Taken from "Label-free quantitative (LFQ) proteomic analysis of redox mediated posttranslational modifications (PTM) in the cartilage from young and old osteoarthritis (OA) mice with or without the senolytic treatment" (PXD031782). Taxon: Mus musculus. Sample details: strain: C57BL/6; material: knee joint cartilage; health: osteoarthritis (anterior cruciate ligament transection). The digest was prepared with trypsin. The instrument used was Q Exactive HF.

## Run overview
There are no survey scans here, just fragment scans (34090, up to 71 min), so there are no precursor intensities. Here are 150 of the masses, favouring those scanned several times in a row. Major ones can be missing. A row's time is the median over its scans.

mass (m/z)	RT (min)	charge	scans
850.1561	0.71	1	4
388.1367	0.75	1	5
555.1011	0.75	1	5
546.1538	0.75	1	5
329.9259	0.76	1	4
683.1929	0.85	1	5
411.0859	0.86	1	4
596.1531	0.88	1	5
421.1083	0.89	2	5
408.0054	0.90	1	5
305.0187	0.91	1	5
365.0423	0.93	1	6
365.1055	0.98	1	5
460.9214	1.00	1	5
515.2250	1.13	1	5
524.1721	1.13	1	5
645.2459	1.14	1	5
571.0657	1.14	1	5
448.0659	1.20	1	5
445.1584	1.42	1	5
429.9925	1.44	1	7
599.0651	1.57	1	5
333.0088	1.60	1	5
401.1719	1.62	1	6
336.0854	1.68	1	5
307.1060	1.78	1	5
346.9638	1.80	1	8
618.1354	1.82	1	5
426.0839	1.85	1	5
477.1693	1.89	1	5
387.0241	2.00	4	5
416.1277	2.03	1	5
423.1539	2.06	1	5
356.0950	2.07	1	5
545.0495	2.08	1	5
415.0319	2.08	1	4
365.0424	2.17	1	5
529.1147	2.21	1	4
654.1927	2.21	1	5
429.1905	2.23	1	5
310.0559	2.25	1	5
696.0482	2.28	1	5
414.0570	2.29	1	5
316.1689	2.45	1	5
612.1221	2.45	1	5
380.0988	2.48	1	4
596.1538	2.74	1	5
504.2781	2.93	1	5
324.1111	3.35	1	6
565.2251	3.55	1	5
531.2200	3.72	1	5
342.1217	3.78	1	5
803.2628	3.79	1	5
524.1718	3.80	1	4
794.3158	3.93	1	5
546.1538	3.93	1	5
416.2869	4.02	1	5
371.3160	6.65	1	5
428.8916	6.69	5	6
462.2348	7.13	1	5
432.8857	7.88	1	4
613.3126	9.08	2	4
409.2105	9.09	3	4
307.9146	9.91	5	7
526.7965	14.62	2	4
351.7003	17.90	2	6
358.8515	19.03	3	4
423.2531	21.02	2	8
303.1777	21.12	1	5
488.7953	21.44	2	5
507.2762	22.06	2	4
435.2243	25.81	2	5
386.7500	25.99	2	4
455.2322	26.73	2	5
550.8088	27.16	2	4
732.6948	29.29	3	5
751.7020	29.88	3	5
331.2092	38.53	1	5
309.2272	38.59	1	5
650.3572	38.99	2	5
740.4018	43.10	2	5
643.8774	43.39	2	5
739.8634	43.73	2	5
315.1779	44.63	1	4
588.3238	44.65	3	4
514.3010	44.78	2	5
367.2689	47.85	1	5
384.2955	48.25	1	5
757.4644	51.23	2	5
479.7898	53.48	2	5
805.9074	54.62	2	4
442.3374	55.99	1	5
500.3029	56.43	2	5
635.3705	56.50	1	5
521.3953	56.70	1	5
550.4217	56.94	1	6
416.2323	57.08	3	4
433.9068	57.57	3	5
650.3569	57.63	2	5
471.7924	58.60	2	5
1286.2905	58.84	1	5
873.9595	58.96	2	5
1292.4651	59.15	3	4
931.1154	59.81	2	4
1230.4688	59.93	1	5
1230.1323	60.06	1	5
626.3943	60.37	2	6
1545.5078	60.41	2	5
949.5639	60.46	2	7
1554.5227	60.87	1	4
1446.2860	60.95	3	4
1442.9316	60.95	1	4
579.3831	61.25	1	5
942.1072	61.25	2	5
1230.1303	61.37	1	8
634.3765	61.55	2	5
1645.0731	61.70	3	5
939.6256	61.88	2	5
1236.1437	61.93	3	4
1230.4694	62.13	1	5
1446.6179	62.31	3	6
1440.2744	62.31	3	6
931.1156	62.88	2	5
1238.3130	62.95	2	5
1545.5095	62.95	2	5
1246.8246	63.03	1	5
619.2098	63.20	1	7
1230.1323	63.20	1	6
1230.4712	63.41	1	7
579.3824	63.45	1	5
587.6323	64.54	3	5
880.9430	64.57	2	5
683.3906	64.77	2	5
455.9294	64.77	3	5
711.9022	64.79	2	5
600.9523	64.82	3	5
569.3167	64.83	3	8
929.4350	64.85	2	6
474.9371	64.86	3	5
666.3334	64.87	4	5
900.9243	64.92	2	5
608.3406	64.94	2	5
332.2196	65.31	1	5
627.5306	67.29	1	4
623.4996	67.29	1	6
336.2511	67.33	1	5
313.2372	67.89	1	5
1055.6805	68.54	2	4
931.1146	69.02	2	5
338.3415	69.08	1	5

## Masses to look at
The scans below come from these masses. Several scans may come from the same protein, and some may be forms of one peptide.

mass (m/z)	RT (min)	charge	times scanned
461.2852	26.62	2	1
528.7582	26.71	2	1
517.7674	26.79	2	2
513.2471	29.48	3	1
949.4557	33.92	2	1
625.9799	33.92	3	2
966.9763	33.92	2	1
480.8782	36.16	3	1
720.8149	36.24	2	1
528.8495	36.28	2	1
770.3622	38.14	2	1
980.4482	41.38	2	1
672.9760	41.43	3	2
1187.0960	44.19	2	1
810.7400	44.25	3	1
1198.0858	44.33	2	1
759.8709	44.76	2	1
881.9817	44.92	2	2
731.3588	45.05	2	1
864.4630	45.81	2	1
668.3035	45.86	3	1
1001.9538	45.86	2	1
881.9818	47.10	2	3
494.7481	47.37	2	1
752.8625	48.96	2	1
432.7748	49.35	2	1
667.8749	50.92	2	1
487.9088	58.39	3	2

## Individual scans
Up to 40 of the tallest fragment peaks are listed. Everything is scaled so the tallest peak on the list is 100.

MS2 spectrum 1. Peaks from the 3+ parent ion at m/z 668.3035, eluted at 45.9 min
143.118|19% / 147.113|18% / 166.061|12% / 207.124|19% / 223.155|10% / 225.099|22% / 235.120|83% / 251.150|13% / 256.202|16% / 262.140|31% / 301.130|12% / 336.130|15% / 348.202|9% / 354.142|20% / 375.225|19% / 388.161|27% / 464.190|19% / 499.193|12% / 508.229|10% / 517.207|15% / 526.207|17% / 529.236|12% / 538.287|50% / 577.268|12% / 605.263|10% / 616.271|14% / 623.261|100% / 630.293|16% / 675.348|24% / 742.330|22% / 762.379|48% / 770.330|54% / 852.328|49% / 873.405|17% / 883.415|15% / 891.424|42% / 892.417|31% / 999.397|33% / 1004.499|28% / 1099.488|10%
Sequence: (+43.01)-ADPHLC(+57.02)DFLESHYLDK - moderate, 80% or none of these - very low, 20%
Protein: a variant or close relative of Ferritin light chain 1 (Ftl1, P29391), if the peptide is right
Interpreted peaks: PHLC(+57.02)D internal 623.261 | PHLC(+57.02)DF internal 770.330 | y4 538.287 | b7 852.328 | y6 762.379 | y7 891.424 | b8 999.397 | y2 262.140 | y8 1004.499 | SHY internal 388.161 | y5 675.348 | ESH internal 354.142 | b4 464.190 | y3 375.225 | y1 147.113 | y7-H2O 873.405 | HLC(+57.02)D internal 526.207 | y15+++ 630.293 | ESH-H2O internal 336.130 | ESHY internal 517.207 | b5 577.268 | PHL internal 348.202

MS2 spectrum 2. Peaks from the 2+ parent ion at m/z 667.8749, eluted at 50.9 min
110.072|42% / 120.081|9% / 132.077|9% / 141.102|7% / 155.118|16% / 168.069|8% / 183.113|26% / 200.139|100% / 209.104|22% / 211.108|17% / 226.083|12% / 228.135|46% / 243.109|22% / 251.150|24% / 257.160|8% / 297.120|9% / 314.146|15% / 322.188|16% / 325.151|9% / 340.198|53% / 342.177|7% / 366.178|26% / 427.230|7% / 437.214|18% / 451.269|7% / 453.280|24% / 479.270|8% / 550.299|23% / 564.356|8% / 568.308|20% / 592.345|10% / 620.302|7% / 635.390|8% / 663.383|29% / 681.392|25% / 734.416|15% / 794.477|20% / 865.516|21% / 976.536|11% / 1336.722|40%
Sequence: NLNQALLDLHAL - very high, 99%
Protein: Ferritin light chain 1 (Ftl1, P29391)
Interpreted peaks: a2 200.139 | y3 340.198 | b2 228.135 | imm(H) 110.072 | y6-H2O 663.383 | DLH internal 366.178 | y6 681.392 | y4 453.280 | LH internal 251.150 | y5-H2O 550.299 | HA internal 209.104 | NQ internal 243.109 | y8 865.516 | y7 794.477 | y5 568.308 | DLHA internal 437.214 | b2-NH3 211.108 | y3-H2O 322.188 | NQA internal 314.146 | b3-NH3 325.151 | b3 342.177 | LNQA internal 427.230

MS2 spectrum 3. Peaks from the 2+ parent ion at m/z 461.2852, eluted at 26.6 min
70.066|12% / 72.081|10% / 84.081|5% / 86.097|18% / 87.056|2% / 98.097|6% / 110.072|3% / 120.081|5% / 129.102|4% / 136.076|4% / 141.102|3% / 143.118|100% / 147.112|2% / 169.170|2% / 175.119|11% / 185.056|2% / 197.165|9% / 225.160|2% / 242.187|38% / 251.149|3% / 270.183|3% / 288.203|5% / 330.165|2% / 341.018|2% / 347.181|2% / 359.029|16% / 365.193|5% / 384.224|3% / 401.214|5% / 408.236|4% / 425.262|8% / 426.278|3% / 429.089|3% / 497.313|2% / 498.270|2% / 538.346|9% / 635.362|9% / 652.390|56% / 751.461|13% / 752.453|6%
Sequence: (+57.02)-LVNLHLR - high, 90%
Protein: Ferritin light chain 1 (Ftl1, P29391)
Interpreted peaks: a1 143.118 | y5 652.390 | a2 242.187 | imm(L/I) 86.097 | y6 751.461 | y1 175.119 | imm(V) 72.081 | y4 538.346 | y5-NH3 635.362 | y3 425.262 | y2 288.203 | NLH internal 365.193 | y3-NH3 408.236 | LH internal 251.149 | imm(H) 110.072 | b2 270.183 | b3 384.224 | b4 497.313 | imm(N) 87.056

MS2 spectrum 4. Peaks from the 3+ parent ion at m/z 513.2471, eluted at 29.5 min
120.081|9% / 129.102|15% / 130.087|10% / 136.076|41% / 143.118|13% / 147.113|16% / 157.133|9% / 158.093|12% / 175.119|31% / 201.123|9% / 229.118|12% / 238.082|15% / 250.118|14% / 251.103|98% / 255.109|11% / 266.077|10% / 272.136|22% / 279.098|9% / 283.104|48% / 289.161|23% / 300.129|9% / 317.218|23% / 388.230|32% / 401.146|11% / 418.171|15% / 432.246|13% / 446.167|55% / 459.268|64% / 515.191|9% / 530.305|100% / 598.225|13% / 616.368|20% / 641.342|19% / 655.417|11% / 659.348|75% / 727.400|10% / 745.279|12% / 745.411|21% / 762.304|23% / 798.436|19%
Sequence: (+57.02)-QNYSTEVEAAVNR - low, 60% or none of these - low, 40%
Protein: Ferritin light chain 1 (Ftl1, P29391), if the peptide is right
Interpreted peaks: y5 530.305 | YS internal 251.103 | y6 659.348 | y4 459.268 | b3-NH3 446.167 | b2-NH3 283.104 | imm(Y) 136.076 | y3 388.230 | y1 175.119 | b6-H2O 762.304 | y2 289.161 | a2 272.136 | y6-H2O 641.342 | EV internal 229.118 | a1 158.093 | b2 300.129 | EV-CO internal 201.123

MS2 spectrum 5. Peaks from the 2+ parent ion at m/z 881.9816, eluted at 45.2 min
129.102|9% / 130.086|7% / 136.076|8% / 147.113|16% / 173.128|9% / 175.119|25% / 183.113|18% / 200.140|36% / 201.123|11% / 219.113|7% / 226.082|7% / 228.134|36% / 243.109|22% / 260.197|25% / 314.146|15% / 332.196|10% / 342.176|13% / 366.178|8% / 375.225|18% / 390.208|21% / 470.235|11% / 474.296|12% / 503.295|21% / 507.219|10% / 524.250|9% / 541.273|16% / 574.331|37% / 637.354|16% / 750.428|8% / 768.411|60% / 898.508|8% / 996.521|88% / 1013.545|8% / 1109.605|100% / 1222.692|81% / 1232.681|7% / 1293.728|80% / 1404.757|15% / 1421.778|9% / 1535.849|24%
Against scan 2, the neutral mass is about 428.21 Da heavier. Recurring here: scan 2's b2 and b3. Shifted by that mass: that scan's y3 to 768.411 (y7 here), y5 to 996.521 (y9 here), y6 to 1109.605 (y10 here), y7 to 1222.692 (y11 here), y8 to 1293.728 (y12 here).
Sequence: NLNQALLDLH(+57.02)ALGSAR - moderate, 75% or none of these - very low, 25%
Protein: Ferritin light chain 1 (Ftl1, P29391), if the peptide is right
Interpreted peaks: y10 1109.605 | y9 996.521 | y11 1222.692 | y12 1293.728 | y7 768.411 | y6 574.331 | b2 228.134 | a2 200.140 | y1 175.119 | NQ internal 243.109 | y5 503.295 | y4 390.208 | b5 541.273 | NQA internal 314.146 | y13-NH3 1404.757 | b3 342.176 | b4 470.235 | b5-NH3 524.250 | y13 1421.778

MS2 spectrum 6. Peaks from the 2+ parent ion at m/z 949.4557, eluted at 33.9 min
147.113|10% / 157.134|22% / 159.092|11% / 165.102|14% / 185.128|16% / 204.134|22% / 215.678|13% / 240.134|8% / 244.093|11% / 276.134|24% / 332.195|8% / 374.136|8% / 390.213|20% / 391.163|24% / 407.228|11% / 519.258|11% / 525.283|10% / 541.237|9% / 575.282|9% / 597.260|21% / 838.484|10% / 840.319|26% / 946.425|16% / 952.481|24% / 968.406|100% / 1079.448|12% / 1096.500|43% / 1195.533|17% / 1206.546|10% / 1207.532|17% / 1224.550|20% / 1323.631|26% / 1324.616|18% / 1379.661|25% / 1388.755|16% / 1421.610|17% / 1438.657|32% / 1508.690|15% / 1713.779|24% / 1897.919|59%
Sequence: no peptide assigned

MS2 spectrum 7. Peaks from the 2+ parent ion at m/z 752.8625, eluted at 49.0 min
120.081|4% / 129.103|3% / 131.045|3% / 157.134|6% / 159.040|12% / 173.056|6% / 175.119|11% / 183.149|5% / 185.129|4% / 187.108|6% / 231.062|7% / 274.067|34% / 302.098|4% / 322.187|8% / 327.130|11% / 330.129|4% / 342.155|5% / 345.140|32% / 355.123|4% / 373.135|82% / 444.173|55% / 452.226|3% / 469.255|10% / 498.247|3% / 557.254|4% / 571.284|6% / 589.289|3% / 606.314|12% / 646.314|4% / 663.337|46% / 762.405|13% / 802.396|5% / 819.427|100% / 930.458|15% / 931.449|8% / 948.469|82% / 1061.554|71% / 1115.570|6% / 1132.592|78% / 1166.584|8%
Sequence: (+43.01)-DDVALEGVGHFFR - high, 90%
Protein: Ferritin light chain 1 (Ftl1, P29391)
Interpreted peaks: y7 819.427 | b3 373.135 | y8 948.469 | y10 1132.592 | y9 1061.554 | b4 444.173 | y5 663.337 | b2 274.067 | a3 345.140 | y8-H2O 930.458 | y6 762.405 | b1 159.040 | y4 606.314 | y1 175.119 | y3 469.255 | y8-NH3 931.449 | y2 322.187 | y10-NH3 1115.570 | AL-CO internal 157.134 | GHF internal 342.155 | y7-NH3 802.396 | y5-NH3 646.314 | b5 557.254 | AL internal 185.129 | imm(F) 120.081 | b3-H2O 355.123 | y3-NH3 452.226 | y4-NH3 589.289 | a1 131.045

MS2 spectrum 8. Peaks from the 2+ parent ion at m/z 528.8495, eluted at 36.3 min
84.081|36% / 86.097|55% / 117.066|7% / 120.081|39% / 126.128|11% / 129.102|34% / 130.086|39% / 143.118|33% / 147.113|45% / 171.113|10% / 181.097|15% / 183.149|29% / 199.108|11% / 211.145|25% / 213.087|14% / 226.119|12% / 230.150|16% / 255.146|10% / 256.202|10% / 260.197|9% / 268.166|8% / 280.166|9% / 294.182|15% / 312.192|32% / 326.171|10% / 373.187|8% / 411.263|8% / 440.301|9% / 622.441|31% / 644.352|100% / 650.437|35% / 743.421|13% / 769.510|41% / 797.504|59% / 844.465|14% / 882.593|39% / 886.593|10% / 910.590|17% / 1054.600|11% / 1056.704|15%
Sequence: (+57.02)-IIRPIFLK - low, 45% or (+57.02)-LLRPLFIK - low, 45% or none of these - very low, 10%
The I/L forms fit the peaks equally well.
Protein: Mucin 16 (Muc16, A0A140LJ72)
Interpreted peaks (first sequence): b6 797.504 | imm(L/I) 86.097 | y1 147.113 | a6 769.510 | imm(F) 120.081 | y1-NH3 130.086 | a7 882.593 | imm(K-NH3) 84.081 | b5 650.437 | y1-H2O 129.102 | a1 143.118 | a5 622.441 | b7 910.590 | b1 171.113 | y7 886.593 | a2 256.202 | b3 440.301 | y2 260.197

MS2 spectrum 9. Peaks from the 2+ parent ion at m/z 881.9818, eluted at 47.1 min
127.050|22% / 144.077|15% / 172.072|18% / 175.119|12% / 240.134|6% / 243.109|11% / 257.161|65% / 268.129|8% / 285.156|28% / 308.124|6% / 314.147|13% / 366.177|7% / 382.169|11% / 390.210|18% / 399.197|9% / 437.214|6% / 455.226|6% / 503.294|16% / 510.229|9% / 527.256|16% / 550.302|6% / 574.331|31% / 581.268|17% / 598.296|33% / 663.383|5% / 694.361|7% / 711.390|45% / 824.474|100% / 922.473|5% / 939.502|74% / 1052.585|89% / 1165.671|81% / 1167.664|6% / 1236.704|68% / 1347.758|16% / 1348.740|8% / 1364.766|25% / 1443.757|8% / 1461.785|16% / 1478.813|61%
Sequence: (+57.02)-NLNQALLDLHALGSAR - low, 55% or none of these - low, 45%
Protein: Ferritin light chain 1 (Ftl1, P29391), if the peptide is right
Interpreted peaks: b9 1052.585 | y11 1165.671 | y12 1236.704 | a2 257.161 | y14 1478.813 | b5 598.296 | y6 574.331 | b2 285.156 | y13 1364.766 | y4 390.210 | b1 172.072 | b5-NH3 581.268 | y14-NH3 1461.785 | b4 527.256 | y5 503.294 | a1 144.077 | NQA internal 314.147 | y1 175.119 | NQ internal 243.109 | b3-NH3 382.169 | b3 399.197 | b4-NH3 510.229 | b2-NH3 268.129 | DLH internal 366.177 | DLHA internal 437.214

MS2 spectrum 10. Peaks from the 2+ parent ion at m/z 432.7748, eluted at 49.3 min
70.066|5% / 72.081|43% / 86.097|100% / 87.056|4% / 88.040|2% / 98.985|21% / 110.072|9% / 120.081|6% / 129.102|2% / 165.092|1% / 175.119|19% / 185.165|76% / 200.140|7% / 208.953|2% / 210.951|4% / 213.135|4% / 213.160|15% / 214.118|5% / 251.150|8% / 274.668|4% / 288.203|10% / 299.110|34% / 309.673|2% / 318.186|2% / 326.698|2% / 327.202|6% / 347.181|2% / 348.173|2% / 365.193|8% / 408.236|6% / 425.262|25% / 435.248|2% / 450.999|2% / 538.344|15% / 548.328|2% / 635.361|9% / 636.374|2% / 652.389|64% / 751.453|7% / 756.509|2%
Against scan 3, the neutral mass is about 57.02 Da lighter. Recurring here: that scan's y1, y2, y3, y4, y5 and y6. Shifted by that mass: scan 3's b2 to 213.160, b3 to 327.202.
Sequence: LVNLHLR - very high, 99%
Protein: Ferritin light chain 1 (Ftl1, P29391)
Interpreted peaks: imm(L/I) 86.097 | a2 185.165 | y5 652.389 | imm(V) 72.081 | y3 425.262 | y1 175.119 | b2 213.160 | y4 538.344 | y2 288.203 | imm(H) 110.072 | y5-NH3 635.361 | NLH internal 365.193 | LH internal 251.150 | y6 751.453 | b3 327.202 | y3-NH3 408.236 | VN internal 214.118 | imm(N) 87.056 | y5++ 326.698 | y5-NH3++ 318.186

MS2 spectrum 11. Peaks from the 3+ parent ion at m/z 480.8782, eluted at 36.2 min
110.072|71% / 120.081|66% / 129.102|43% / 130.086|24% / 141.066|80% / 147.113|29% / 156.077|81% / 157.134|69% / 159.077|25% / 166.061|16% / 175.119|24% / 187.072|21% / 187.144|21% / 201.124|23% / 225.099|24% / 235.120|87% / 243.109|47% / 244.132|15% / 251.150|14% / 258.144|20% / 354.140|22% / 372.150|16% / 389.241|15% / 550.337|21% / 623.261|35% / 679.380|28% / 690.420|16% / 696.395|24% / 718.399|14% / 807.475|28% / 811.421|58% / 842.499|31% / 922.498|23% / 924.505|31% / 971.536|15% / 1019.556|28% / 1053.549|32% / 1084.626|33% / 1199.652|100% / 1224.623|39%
Sequence: ADPHLC(+57.02)DFLESH - moderate, 75% or none of these - very low, 25%
Protein: a variant or close relative of Ferritin light chain 1 (Ftl1, P29391), if the peptide is right
Interpreted peaks: y1 156.077 | imm(H) 110.072 | imm(F) 120.081 | y2 243.109 | PHLC(+57.02)D internal 623.261 | a2 159.077 | y2-H2O 225.099 | y3-H2O 354.140 | b2 187.072 | y3 372.150

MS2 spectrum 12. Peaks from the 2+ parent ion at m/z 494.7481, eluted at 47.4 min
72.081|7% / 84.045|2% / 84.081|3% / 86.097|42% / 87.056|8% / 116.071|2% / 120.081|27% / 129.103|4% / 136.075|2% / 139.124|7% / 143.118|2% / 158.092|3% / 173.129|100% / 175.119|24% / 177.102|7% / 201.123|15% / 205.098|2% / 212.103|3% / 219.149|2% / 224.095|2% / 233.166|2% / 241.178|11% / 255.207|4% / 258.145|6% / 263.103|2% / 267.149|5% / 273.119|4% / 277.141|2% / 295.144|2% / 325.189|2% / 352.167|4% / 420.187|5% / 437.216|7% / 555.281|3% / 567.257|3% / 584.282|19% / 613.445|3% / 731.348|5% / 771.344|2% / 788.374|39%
Sequence: SLGFFFDR - very high, 99%
Protein: Ferritin light chain 1 (Ftl1, P29391)
Interpreted peaks: a2 173.129 | imm(L/I) 86.097 | y6 788.374 | imm(F) 120.081 | y1 175.119 | y4 584.282 | b2 201.123 | y3 437.216 | GF-CO internal 177.102 | b3 258.145 | y5 731.348 | y3-NH3 420.187 | FF-CO internal 267.149 | GFF internal 352.167 | y2-NH3 273.119 | y1-NH3 158.092 | y4-NH3 567.257 | GF internal 205.098 | y6-NH3 771.344 | FD internal 263.103 | FF internal 295.144

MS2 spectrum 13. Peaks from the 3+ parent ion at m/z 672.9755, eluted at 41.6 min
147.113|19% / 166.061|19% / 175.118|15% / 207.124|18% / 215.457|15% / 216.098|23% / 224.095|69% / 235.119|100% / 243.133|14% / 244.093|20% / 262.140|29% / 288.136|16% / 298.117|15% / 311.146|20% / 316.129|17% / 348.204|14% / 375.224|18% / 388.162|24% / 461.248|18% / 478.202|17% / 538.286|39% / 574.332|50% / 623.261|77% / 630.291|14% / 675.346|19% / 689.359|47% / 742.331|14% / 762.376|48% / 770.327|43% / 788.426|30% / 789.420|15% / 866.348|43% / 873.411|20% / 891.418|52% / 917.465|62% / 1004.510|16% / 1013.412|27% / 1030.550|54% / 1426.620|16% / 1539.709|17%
Sequence: (+57.02)-ADPHLC(+57.02)DFLESHYLDK - moderate, 65% or none of these - very low, 35%
Protein: a variant or close relative of Ferritin light chain 1 (Ftl1, P29391), if the peptide is right
Interpreted peaks: PHLC(+57.02)D internal 623.261 | y7 891.418 | y6 762.376 | PHLC(+57.02)DF internal 770.327 | b7 866.348 | y4 538.286 | y2 262.140 | b8 1013.412 | SHY internal 388.162 | a2 216.098 | y7-H2O 873.411 | b2 244.093 | y5 675.346 | y1 147.113 | y3 375.224 | b4 478.202 | y12 1539.709 | y11 1426.620 | y8 1004.510 | PHL internal 348.204 | y15+++ 630.291

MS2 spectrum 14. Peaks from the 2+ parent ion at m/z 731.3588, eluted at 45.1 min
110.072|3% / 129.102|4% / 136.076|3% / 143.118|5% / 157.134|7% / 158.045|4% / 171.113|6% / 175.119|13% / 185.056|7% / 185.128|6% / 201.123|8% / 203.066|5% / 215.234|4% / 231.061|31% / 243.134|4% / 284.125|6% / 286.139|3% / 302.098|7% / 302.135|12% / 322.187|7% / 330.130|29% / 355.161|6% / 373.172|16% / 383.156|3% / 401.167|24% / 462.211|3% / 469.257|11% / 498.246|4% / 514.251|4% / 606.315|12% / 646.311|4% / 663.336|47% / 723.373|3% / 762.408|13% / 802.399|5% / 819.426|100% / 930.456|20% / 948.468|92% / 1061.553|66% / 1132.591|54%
Relative to scan 7, the neutral mass is about 43.01 Da lighter. The peaks in common include scan 7's y3, y4, y5, y6, y7, y8, y9 and y10. Moved by the same mass: scan 7's b2 to 231.061, b3 to 330.130, b4 to 401.167, b5 to 514.251.
Sequence: DDVALEGVGHFFR - very high, 99%
Protein: Ferritin light chain 1 (Ftl1, P29391)
Interpreted peaks: y7 819.426 | y8 948.468 | y9 1061.553 | y10 1132.591 | y5 663.336 | b2 231.061 | b3 330.130 | b4 401.167 | y8-H2O 930.456 | a4 373.172 | y6 762.408 | y1 175.119 | a3 302.135 | y4 606.315 | y3 469.257 | y2 322.187 | AL-CO internal 157.134 | AL internal 185.128 | VA internal 171.113 | y7-NH3 802.399 | VA-CO internal 143.118 | a2 203.066 | LE internal 243.134 | y5-NH3 646.311 | b5 514.251 | b4-H2O 383.156 | DVA internal 286.139 | imm(H) 110.072

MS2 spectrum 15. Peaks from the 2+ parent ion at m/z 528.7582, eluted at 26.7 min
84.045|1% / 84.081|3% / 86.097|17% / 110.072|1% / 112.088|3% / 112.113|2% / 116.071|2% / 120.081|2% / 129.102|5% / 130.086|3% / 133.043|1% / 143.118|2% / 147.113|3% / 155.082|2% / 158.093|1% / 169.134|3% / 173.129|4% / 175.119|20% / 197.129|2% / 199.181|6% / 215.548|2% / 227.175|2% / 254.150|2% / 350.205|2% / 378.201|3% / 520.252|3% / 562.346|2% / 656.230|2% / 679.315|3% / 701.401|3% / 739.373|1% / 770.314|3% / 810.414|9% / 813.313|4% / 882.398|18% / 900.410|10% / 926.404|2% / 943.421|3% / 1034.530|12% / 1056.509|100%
Sequence: LLEFQNDR with a sodium ion in place of a proton (+21.982 Da) (unlocalised) - high, 90%
Protein: Ferritin light chain 1 (Ftl1, P29391)
Interpreted peaks: parent 1056.509 | y1 175.119 | b7 882.398 | imm(L/I) 86.097 | a2 199.181 | y6-NH3 813.313 | y5 679.315 | imm(R-NH3) 112.088 | y7 943.421 | b3 378.201 | a3 350.205 | b2 227.175 | imm(F) 120.081 | y7-NH3 926.404 | y1-NH3 158.093 | imm(Q-NH3) 84.045

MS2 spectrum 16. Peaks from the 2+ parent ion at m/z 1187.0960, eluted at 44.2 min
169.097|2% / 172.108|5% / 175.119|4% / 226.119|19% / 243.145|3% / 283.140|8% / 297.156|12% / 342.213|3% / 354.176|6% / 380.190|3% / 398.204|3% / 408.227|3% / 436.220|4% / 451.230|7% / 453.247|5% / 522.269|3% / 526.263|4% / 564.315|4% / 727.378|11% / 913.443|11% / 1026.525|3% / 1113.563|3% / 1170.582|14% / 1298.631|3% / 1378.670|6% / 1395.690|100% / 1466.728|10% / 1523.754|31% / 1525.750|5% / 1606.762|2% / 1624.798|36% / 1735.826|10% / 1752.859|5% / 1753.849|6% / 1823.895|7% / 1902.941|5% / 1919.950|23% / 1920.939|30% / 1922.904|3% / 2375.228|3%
Sequence: VAGPQPAQTGAPQGSLGEYLFER - very high, 99%
Protein: Ferritin light chain 1 (Ftl1, P29391)
Interpreted peaks: y12 1395.690 | y15 1624.798 | y14 1523.754 | y18 1920.939 | PQ internal 226.119 | y10 1170.582 | QPA internal 297.156 | y5 727.378 | y7 913.443 | y16-NH3 1735.826 | y13 1466.728 | GPQ internal 283.140 | y17 1823.895 | y3 451.230 | y12-NH3 1378.670 | y16 isotope 1753.849 | AGPQ internal 354.176 | y18-H2O 1902.941 | b5 453.247 | y16 1752.859 | PAQTGA internal 526.263 | b5-NH3 436.220 | y1 175.119 | y4 564.315 | y8 1026.525 | GPQP internal 380.190 | PAQT internal 398.204 | y9 1113.563 | y11 1298.631 | PQPAQ internal 522.269 | PA internal 169.097

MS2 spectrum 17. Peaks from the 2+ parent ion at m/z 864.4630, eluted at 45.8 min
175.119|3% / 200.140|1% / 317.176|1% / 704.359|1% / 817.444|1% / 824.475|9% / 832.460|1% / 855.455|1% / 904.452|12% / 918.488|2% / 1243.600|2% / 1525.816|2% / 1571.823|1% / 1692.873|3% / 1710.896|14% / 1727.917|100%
Sequence: NLNQALLDLHALGSAR with a sodium ion in place of a proton (+21.982 Da); the site is not settled - low, 40% or none of these - low, 60%
Protein: Ferritin light chain 1 (Ftl1, P29391), if the peptide is right
Interpreted peaks: parent 1727.917 | b8 904.452 | y8 824.475 | y1 175.119 | parent-H2O++ 855.455 | a2 200.140

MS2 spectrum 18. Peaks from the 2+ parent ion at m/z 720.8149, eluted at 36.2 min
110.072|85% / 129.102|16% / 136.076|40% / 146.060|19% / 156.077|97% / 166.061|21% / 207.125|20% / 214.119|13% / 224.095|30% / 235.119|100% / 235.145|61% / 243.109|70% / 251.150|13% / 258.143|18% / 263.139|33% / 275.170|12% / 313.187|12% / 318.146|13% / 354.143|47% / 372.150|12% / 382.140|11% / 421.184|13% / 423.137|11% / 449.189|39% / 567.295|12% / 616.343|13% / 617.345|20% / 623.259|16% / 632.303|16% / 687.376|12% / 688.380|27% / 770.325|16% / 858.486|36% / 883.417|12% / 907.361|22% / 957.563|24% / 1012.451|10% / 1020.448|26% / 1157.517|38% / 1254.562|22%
Sequence: ADPHLC(+57.02)DFLESH - very high, 99%
Protein: a variant or close relative of Ferritin light chain 1 (Ftl1, P29391)
Interpreted peaks: y1 156.077 | imm(H) 110.072 | y2 243.109 | y3-H2O 354.143 | y9 1157.517 | y8 1020.448 | y7 907.361 | y10 1254.562 | PHLC(+57.02)D internal 623.259 | PHLC(+57.02)DF internal 770.325 | y5 632.303 | b4 421.184 | y3 372.150

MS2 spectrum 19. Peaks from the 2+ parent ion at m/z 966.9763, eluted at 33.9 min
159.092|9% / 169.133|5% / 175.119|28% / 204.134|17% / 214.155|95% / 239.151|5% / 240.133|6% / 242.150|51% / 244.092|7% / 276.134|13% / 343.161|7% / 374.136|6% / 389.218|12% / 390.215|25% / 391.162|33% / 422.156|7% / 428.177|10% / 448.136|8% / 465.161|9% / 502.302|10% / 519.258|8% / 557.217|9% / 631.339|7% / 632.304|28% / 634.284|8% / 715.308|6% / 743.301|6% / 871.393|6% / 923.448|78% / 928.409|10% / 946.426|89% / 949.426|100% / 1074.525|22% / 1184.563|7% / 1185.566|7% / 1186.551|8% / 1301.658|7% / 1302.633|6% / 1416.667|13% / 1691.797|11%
Sequence: (+57.02)-ALFQDVQKPSQDEWGK - moderate, 70% or none of these - very low, 30%
Protein: Ferritin light chain 1 (Ftl1, P29391), if the peptide is right
Interpreted peaks: a2 214.155 | y8 946.426 | b2 242.150 | FQD internal 391.162 | b5 632.304 | y3 390.215 | y9 1074.525 | y2 204.134 | y12 1416.667 | FQ internal 276.134 | b3 389.218 | y14 1691.797 | y8-H2O 928.409 | PSQD internal 428.177 | imm(W) 159.092 | PSQDE internal 557.217 | y5 634.284 | y4 519.258 | QDV internal 343.161 | y11 1301.658 | y10-NH3 1185.566 | QD internal 244.092 | y10-H2O 1184.563 | PSQDEW internal 743.301

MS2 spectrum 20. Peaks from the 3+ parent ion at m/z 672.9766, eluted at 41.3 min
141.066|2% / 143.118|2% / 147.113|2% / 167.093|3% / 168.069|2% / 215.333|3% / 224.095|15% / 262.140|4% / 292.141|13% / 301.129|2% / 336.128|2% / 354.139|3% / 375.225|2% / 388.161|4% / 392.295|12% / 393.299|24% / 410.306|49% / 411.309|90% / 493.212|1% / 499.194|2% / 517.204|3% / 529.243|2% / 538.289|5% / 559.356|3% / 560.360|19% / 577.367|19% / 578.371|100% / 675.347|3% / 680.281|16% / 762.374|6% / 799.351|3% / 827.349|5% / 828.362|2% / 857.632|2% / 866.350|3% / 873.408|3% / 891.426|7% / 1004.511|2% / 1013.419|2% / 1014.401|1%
Sequence: (+57.02)-ADPHLC(+57.02)DFLESHYLDK - very low, 25% or ADPH(+57.02)LC(+57.02)DFLESHYLDK - very low, 10% or none of these - moderate, 65%
Positional isomers that this scan does not fully resolve.
Protein: a variant or close relative of Ferritin light chain 1 (Ftl1, P29391), if the peptide is right
Interpreted peaks (first sequence): y7 891.426 | y6 762.374 | y4 538.289 | y2 262.140 | b7 866.350 | y7-H2O 873.408 | y5 675.347 | y1 147.113 | y8 1004.511 | b8 1013.419 | y3 375.225

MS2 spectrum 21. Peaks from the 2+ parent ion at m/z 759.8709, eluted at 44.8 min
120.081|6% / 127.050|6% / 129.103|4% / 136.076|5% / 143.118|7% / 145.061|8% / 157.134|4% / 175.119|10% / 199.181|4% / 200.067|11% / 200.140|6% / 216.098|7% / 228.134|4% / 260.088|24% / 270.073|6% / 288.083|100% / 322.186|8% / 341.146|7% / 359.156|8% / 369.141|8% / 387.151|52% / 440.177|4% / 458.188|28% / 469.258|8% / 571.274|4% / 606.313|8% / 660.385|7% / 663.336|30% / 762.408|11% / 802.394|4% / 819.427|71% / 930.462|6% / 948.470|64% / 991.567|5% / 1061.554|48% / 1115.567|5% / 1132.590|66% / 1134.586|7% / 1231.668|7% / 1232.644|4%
Against scan 14, this peptide measures about 57.02 Da heavier. Recurring here: scan 14's y3, y4, y5, y6, y7, y8, y9 and y10. Moved by the same mass: that scan's b2 to 288.083, b3 to 387.151, b4 to 458.188, b5 to 571.274.
Sequence: (+57.02)-DDVALEGVGHFFR - low, 60% or DD(+57.02)VALEGVGHFFR - very low, 5% or D(+57.02)DVALEGVGHFFR - very low, 5% or none of these - very low, 30%
Positional isomers that this scan does not fully resolve.
Protein: Ferritin light chain 1 (Ftl1, P29391), if the peptide is right
Interpreted peaks (first sequence): b2 288.083 | y7 819.427 | y10 1132.590 | y8 948.470 | b3 387.151 | y9 1061.554 | y5 663.336 | b4 458.188 | a2 260.088 | y6 762.408 | y1 175.119 | a3 359.156 | y4 606.313 | a1 145.061 | y3 469.258 | y2 322.186 | b3-H2O 369.141 | y11 1231.668 | y8-H2O 930.462 | imm(F) 120.081 | b2-H2O 270.073 | y10-NH3 1115.567 | b5 571.274 | b4-H2O 440.177 | y7-NH3 802.394

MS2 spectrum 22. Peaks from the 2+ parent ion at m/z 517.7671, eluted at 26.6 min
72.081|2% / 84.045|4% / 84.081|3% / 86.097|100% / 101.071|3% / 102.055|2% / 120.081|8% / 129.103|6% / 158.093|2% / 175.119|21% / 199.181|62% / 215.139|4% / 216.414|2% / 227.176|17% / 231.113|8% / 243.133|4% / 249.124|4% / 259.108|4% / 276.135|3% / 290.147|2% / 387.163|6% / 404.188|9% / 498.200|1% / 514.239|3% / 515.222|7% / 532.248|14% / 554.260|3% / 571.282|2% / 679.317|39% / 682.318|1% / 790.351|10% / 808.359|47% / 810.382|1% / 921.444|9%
Against scan 15, the neutral mass is about 21.98 Da lighter. Recurring here: scan 15's b2, y1 and y5. Moved by the same mass: scan 15's y7 to 921.444.
Sequence: LLEFQNDR - very high, 99%
Protein: Ferritin light chain 1 (Ftl1, P29391)
Interpreted peaks: imm(L/I) 86.097 | a2 199.181 | y6 808.359 | y5 679.317 | y1 175.119 | b2 227.176 | y4 532.248 | y6-H2O 790.351 | y3 404.188 | y7 921.444 | imm(F) 120.081 | y4-NH3 515.222 | y3-NH3 387.163 | imm(E-H2O) 84.045 | LE-CO internal 215.139 | LE internal 243.133 | imm(Q) 101.071 | FQ internal 276.135 | y4-H2O 514.239 | y2 290.147 | imm(E) 102.055 | y1-NH3 158.093

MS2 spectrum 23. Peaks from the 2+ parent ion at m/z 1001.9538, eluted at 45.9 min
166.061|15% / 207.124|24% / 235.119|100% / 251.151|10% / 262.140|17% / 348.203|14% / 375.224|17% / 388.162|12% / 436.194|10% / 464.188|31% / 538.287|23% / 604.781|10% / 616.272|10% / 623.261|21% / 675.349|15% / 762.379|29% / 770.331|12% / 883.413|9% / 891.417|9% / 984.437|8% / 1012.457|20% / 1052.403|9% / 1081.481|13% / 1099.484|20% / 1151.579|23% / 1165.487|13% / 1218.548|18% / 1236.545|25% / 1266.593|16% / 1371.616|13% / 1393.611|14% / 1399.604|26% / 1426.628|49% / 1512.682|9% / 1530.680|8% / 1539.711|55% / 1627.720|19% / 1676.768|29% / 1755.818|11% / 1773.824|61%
Sequence: (+43.01)-ADPHLC(+57.02)DFLESHYLDK - high, 85% or none of these - very low, 15%
Protein: a variant or close relative of Ferritin light chain 1 (Ftl1, P29391)
Interpreted peaks: PH internal 235.119 | y14 1773.824 | y12 1539.711 | y11 1426.628 | b4 464.188 | y6 762.379 | y13 1676.768 | PH-CO internal 207.124 | y4 538.287 | y9 1151.579 | PHLC(+57.02)D internal 623.261 | y2 262.140 | y3 375.224 | y10 1266.593 | y5 675.349 | PHL internal 348.203 | SHY internal 388.162 | PHLC(+57.02)DF internal 770.331 | y14-H2O 1755.818 | HL internal 251.151 | a4 436.194 | y7 891.417

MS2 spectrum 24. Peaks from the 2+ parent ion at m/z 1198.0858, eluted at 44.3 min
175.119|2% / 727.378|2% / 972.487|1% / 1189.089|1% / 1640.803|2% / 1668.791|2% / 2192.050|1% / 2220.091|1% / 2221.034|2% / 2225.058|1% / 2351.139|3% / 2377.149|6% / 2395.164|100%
Sequence: VAGPQPAQTGAPQGSLGEYLFER plus a sodium ion in place of a proton (+21.982 Da), site not determined - low, 40% or none of these - low, 60%
Protein: Ferritin light chain 1 (Ftl1, P29391), if the peptide is right
Interpreted peaks: parent 2395.164 | y1 175.119 | b18 1668.791 | y5 727.378 | a18 1640.803 | b22 2221.034 | y21 2225.058 | parent-H2O++ 1189.089

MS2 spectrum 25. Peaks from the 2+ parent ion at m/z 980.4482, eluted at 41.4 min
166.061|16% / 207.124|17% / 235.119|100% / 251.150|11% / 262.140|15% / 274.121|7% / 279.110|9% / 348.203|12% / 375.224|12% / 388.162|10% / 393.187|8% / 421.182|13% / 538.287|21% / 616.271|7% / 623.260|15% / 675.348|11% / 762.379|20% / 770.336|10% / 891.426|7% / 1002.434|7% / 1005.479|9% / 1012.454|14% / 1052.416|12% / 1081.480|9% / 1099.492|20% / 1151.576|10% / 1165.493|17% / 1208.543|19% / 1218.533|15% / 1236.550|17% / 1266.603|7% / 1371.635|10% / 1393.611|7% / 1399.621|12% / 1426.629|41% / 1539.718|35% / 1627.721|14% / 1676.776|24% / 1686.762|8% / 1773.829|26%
Against scan 23, this peptide measures about 43.01 Da lighter. Recurring here: that scan's y6, y7, y9, y10, y11, y12, y13 and y14. Moved by the same mass: scan 23's b4 to 421.182.
Sequence: ADPHLC(+57.02)DFLESHYLDK - very high, 99%
Protein: a variant or close relative of Ferritin light chain 1 (Ftl1, P29391)
Interpreted peaks: y11 1426.629 | y12 1539.718 | y14 1773.829 | y13 1676.776 | y4 538.287 | y6 762.379 | PHLC(+57.02)D internal 623.260 | y2 262.140 | b4 421.182 | y3 375.224 | PHL internal 348.203 | y5 675.348 | y9 1151.576 | PHLC(+57.02)DF internal 770.336 | SHY internal 388.162 | a4 393.187 | y10 1266.603 | y7 891.426

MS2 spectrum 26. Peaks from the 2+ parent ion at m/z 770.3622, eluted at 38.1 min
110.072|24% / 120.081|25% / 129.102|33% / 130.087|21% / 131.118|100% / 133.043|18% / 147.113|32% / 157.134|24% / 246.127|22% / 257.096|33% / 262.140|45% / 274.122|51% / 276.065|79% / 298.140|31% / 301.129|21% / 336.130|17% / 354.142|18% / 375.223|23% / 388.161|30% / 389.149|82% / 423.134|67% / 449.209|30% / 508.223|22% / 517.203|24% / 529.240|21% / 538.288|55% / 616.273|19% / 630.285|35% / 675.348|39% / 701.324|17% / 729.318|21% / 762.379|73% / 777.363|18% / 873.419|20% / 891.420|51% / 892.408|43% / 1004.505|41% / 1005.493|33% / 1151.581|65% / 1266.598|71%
Relative to scan 25, this peptide measures about 420.17 Da lighter. The peaks in common include scan 25's y2, y3, y4, y5, y6, y7, y9 and y10.
Sequence: LC(+57.02)DFLESHYLDK - very high, 99%
Protein: Ferritin light chain 1 (Ftl1, P29391)
Interpreted peaks: b3 389.149 | C(+57.02)D internal 276.065 | y6 762.379 | y10 1266.598 | C(+57.02)DF internal 423.134 | y9 1151.581 | y4 538.288 | y7 891.420 | b2 274.122 | y2 262.140 | y8 1004.505 | y5 675.348 | y1-H2O 129.102 | y1 147.113 | SHY internal 388.161 | imm(F) 120.081 | imm(H) 110.072 | ESHY internal 517.203 | y3 375.223 | a2 246.127 | y1-NH3 130.087 | HY internal 301.129 | HYLD internal 529.240 | ESH internal 354.142 | imm(C(cam)) 133.043 | ESH-H2O internal 336.130

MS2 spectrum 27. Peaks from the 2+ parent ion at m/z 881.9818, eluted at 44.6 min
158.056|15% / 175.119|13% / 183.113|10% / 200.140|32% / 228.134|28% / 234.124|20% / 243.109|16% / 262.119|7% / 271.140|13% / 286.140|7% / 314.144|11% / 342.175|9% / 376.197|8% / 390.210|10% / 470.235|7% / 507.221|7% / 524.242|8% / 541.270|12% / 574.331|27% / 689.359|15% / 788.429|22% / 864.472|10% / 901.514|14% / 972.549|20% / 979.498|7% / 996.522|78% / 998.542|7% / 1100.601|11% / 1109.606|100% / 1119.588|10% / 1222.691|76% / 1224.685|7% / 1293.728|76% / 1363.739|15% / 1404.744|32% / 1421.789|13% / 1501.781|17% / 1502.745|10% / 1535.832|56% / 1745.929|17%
Relative to scan 2, the neutral mass is about 428.21 Da heavier. Recurring here: scan 2's b2 and b3. Shifted by that mass: scan 2's y5 to 996.522 (y9 here), y6 to 1109.606 (y10 here), y7 to 1222.691 (y11 here), y8 to 1293.728 (y12 here).
Sequence: NLNQALLDLH(+57.02)ALGSAR - moderate, 70% or NLNQALLD(+57.02)LHALGSAR - very low, 5% or none of these - very low, 25%
Positional isomers that this scan does not fully resolve.
Protein: Ferritin light chain 1 (Ftl1, P29391), if the peptide is right
Interpreted peaks (first sequence): y10 1109.606 | y9 996.522 | y11 1222.691 | y12 1293.728 | y14 1535.832 | a2 200.140 | b2 228.134 | y6 574.331 | NQ internal 243.109 | y13 1421.789 | y1 175.119 | b5 541.270 | NQA internal 314.144 | y4 390.210 | b3 342.175 | b5-NH3 524.242 | y9-NH3 979.498 | b4 470.235

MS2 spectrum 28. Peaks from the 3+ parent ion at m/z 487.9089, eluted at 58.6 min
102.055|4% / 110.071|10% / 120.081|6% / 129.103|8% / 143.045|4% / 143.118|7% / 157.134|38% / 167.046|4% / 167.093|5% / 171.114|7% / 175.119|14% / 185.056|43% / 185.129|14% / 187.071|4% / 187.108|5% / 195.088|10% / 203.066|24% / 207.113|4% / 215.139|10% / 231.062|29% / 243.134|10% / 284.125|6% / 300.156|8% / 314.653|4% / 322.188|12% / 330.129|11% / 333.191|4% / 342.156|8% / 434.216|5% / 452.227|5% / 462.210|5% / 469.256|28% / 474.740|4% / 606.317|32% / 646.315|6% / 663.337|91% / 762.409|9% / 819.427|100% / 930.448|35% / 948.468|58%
Same neutral mass as scan 14, at another charge, but 14 min later. Recurring here: that scan's y1, y2, y3, y4, y5, y6, y7 and y8.
Sequence: DDVALEGVGHFFR - very high, 99%
Protein: Ferritin light chain 1 (Ftl1, P29391)
Interpreted peaks: y7 819.427 | y5 663.337 | y8 948.468 | AL-CO internal 157.134 | y4 606.317 | b2 231.062 | y3 469.256 | a2 203.066 | AL internal 185.129 | y1 175.119 | y2 322.188 | b3 330.129 | imm(H) 110.071 | LE internal 243.134 | LE-CO internal 215.139 | GH internal 195.088 | y6 762.409 | GHF internal 342.156 | LEG internal 300.156 | VA-CO internal 143.118 | VA internal 171.114 | y5-NH3 646.315 | imm(F) 120.081 | GH-CO internal 167.093 | y3-NH3 452.227 | y8++ 474.740 | EG internal 187.071 | imm(E) 102.055

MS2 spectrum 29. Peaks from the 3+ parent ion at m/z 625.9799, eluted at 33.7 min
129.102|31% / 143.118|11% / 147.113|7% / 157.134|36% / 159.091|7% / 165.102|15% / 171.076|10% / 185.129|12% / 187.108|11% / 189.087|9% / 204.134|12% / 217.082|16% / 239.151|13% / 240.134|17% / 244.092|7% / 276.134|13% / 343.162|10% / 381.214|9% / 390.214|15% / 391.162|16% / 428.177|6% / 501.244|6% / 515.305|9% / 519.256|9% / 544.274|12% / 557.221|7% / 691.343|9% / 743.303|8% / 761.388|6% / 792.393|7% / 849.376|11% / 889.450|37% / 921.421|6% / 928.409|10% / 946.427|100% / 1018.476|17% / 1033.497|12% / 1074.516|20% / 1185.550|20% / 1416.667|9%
Sequence: ALFQDVQKPSQDEWGK - very high, 99%
Protein: Ferritin light chain 1 (Ftl1, P29391)
Interpreted peaks: y8 946.427 | a2 157.134 | y1-H2O 129.102 | y10-NH3 1185.550 | y9 1074.516 | FQD internal 391.162 | y3 390.214 | FQ internal 276.134 | y2 204.134 | b2 185.129 | y2-NH3 187.108 | y7 849.376 | QDV internal 343.162 | y8-H2O 928.409 | y12 1416.667 | y4 519.256 | PSQDEW internal 743.303 | QD internal 244.092 | imm(W) 159.091 | y1 147.113 | PSQDE internal 557.221 | PSQD internal 428.177 | y4-H2O 501.244

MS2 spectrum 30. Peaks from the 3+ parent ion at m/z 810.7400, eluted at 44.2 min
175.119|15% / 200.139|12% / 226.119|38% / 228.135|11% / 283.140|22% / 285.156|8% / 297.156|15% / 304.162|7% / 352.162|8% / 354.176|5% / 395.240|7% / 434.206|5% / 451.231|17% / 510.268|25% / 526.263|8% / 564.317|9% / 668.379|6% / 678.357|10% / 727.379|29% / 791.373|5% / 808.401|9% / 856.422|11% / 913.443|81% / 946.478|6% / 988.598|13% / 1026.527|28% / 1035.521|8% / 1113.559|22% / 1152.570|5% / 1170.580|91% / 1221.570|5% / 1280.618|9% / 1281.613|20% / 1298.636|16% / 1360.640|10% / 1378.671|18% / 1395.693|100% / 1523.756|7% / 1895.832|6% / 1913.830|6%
Compared with scan 16, the neutral mass is about 57.02 Da heavier. Recurring here: that scan's y5, y7, y8, y9, y10, y11, y12 and y14. Moved by the same mass: that scan's b5 to 510.268.
Sequence: (+57.02)-VAGPQPAQTGAPQGSLGEYLFER - moderate, 70% or none of these - very low, 30%
Protein: Ferritin light chain 1 (Ftl1, P29391), if the peptide is right
Interpreted peaks: y12 1395.693 | y10 1170.580 | y7 913.443 | y3++ 226.119 | y5 727.379 | y8 1026.527 | b5 510.268 | GPQ internal 283.140 | y9 1113.559 | y11-NH3 1281.613 | y12-NH3 1378.671 | y3 451.231 | y11 1298.636 | y1 175.119 | QPA internal 297.156 | a2 200.139 | b2 228.135 | y6 856.422 | b7 678.357 | y11-H2O 1280.618 | y4 564.317 | PAQTGA internal 526.263 | b11 1035.521 | b3 285.156 | y14 1523.756 | y2 304.162 | b10-H2O 946.478 | AGPQ internal 354.176 | y10-H2O 1152.570 | y3-NH3 434.206

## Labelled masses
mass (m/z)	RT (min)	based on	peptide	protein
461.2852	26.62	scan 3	(+57.02)-LVNLHLR	Ftl1
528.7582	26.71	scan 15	LLEFQNDR + a sodium ion in place of a proton (+21.982 Da) (site open)	Ftl1
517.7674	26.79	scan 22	LLEFQNDR	Ftl1
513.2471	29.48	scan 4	(+57.02)-QNYSTEVEAAVNR (uncertain)	Ftl1, if the peptide is right
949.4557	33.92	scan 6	unlabelled	-
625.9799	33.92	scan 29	ALFQDVQKPSQDEWGK	Ftl1
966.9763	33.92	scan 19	(+57.02)-ALFQDVQKPSQDEWGK (uncertain)	Ftl1, if the peptide is right
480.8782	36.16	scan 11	ADPHLC(+57.02)DFLESH (uncertain)	a variant or close relative of Ftl1, if the peptide is right
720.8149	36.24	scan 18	ADPHLC(+57.02)DFLESH	a variant or close relative of Ftl1
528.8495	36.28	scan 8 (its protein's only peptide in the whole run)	(+57.02)-IIRPIFLK (I or L uncertain)	Muc16 (rests on one peptide)
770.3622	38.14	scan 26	LC(+57.02)DFLESHYLDK	Ftl1
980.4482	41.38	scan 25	ADPHLC(+57.02)DFLESHYLDK	a variant or close relative of Ftl1
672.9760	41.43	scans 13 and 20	(+57.02)-ADPHLC(+57.02)DFLESHYLDK (uncertain)	a variant or close relative of Ftl1, if the peptide is right
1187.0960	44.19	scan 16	VAGPQPAQTGAPQGSLGEYLFER	Ftl1
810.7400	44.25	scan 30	(+57.02)-VAGPQPAQTGAPQGSLGEYLFER (uncertain)	Ftl1, if the peptide is right
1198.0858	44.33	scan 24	VAGPQPAQTGAPQGSLGEYLFER and a sodium ion in place of a proton (+21.982 Da), position not fixed by the fragments (only a guess)	Ftl1, if the peptide is right
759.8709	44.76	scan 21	(+57.02)-DDVALEGVGHFFR (uncertain)	Ftl1, if the peptide is right
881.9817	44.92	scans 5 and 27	NLNQALLDLH(+57.02)ALGSAR (uncertain)	Ftl1, if the peptide is right
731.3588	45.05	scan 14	DDVALEGVGHFFR	Ftl1
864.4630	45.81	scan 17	NLNQALLDLHALGSAR and a sodium ion in place of a proton (+21.982 Da), position not fixed by the fragments (only a guess)	Ftl1, if the peptide is right
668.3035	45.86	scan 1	(+43.01)-ADPHLC(+57.02)DFLESHYLDK (uncertain)	a variant or close relative of Ftl1, if the peptide is right
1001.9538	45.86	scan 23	(+43.01)-ADPHLC(+57.02)DFLESHYLDK	a variant or close relative of Ftl1
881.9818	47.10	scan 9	(+57.02)-NLNQALLDLHALGSAR (uncertain)	Ftl1, if the peptide is right
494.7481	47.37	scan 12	SLGFFFDR	Ftl1
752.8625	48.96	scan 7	(+43.01)-DDVALEGVGHFFR	Ftl1
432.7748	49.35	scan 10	LVNLHLR	Ftl1
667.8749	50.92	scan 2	NLNQALLDLHAL	Ftl1
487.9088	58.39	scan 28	DDVALEGVGHFFR	Ftl1

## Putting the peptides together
- Scans 2, 3, 7, 10, 12, 14, 15, 16, 18, 22, 23, 25, 26, 28 and 29: 10 peptides of Ferritin light chain 1 (Ftl1, P29391) or of its close relatives. Scans 1, 4, 5, 9, 11, 13, 17, 19, 20, 21, 24, 27 and 30 may belong here too.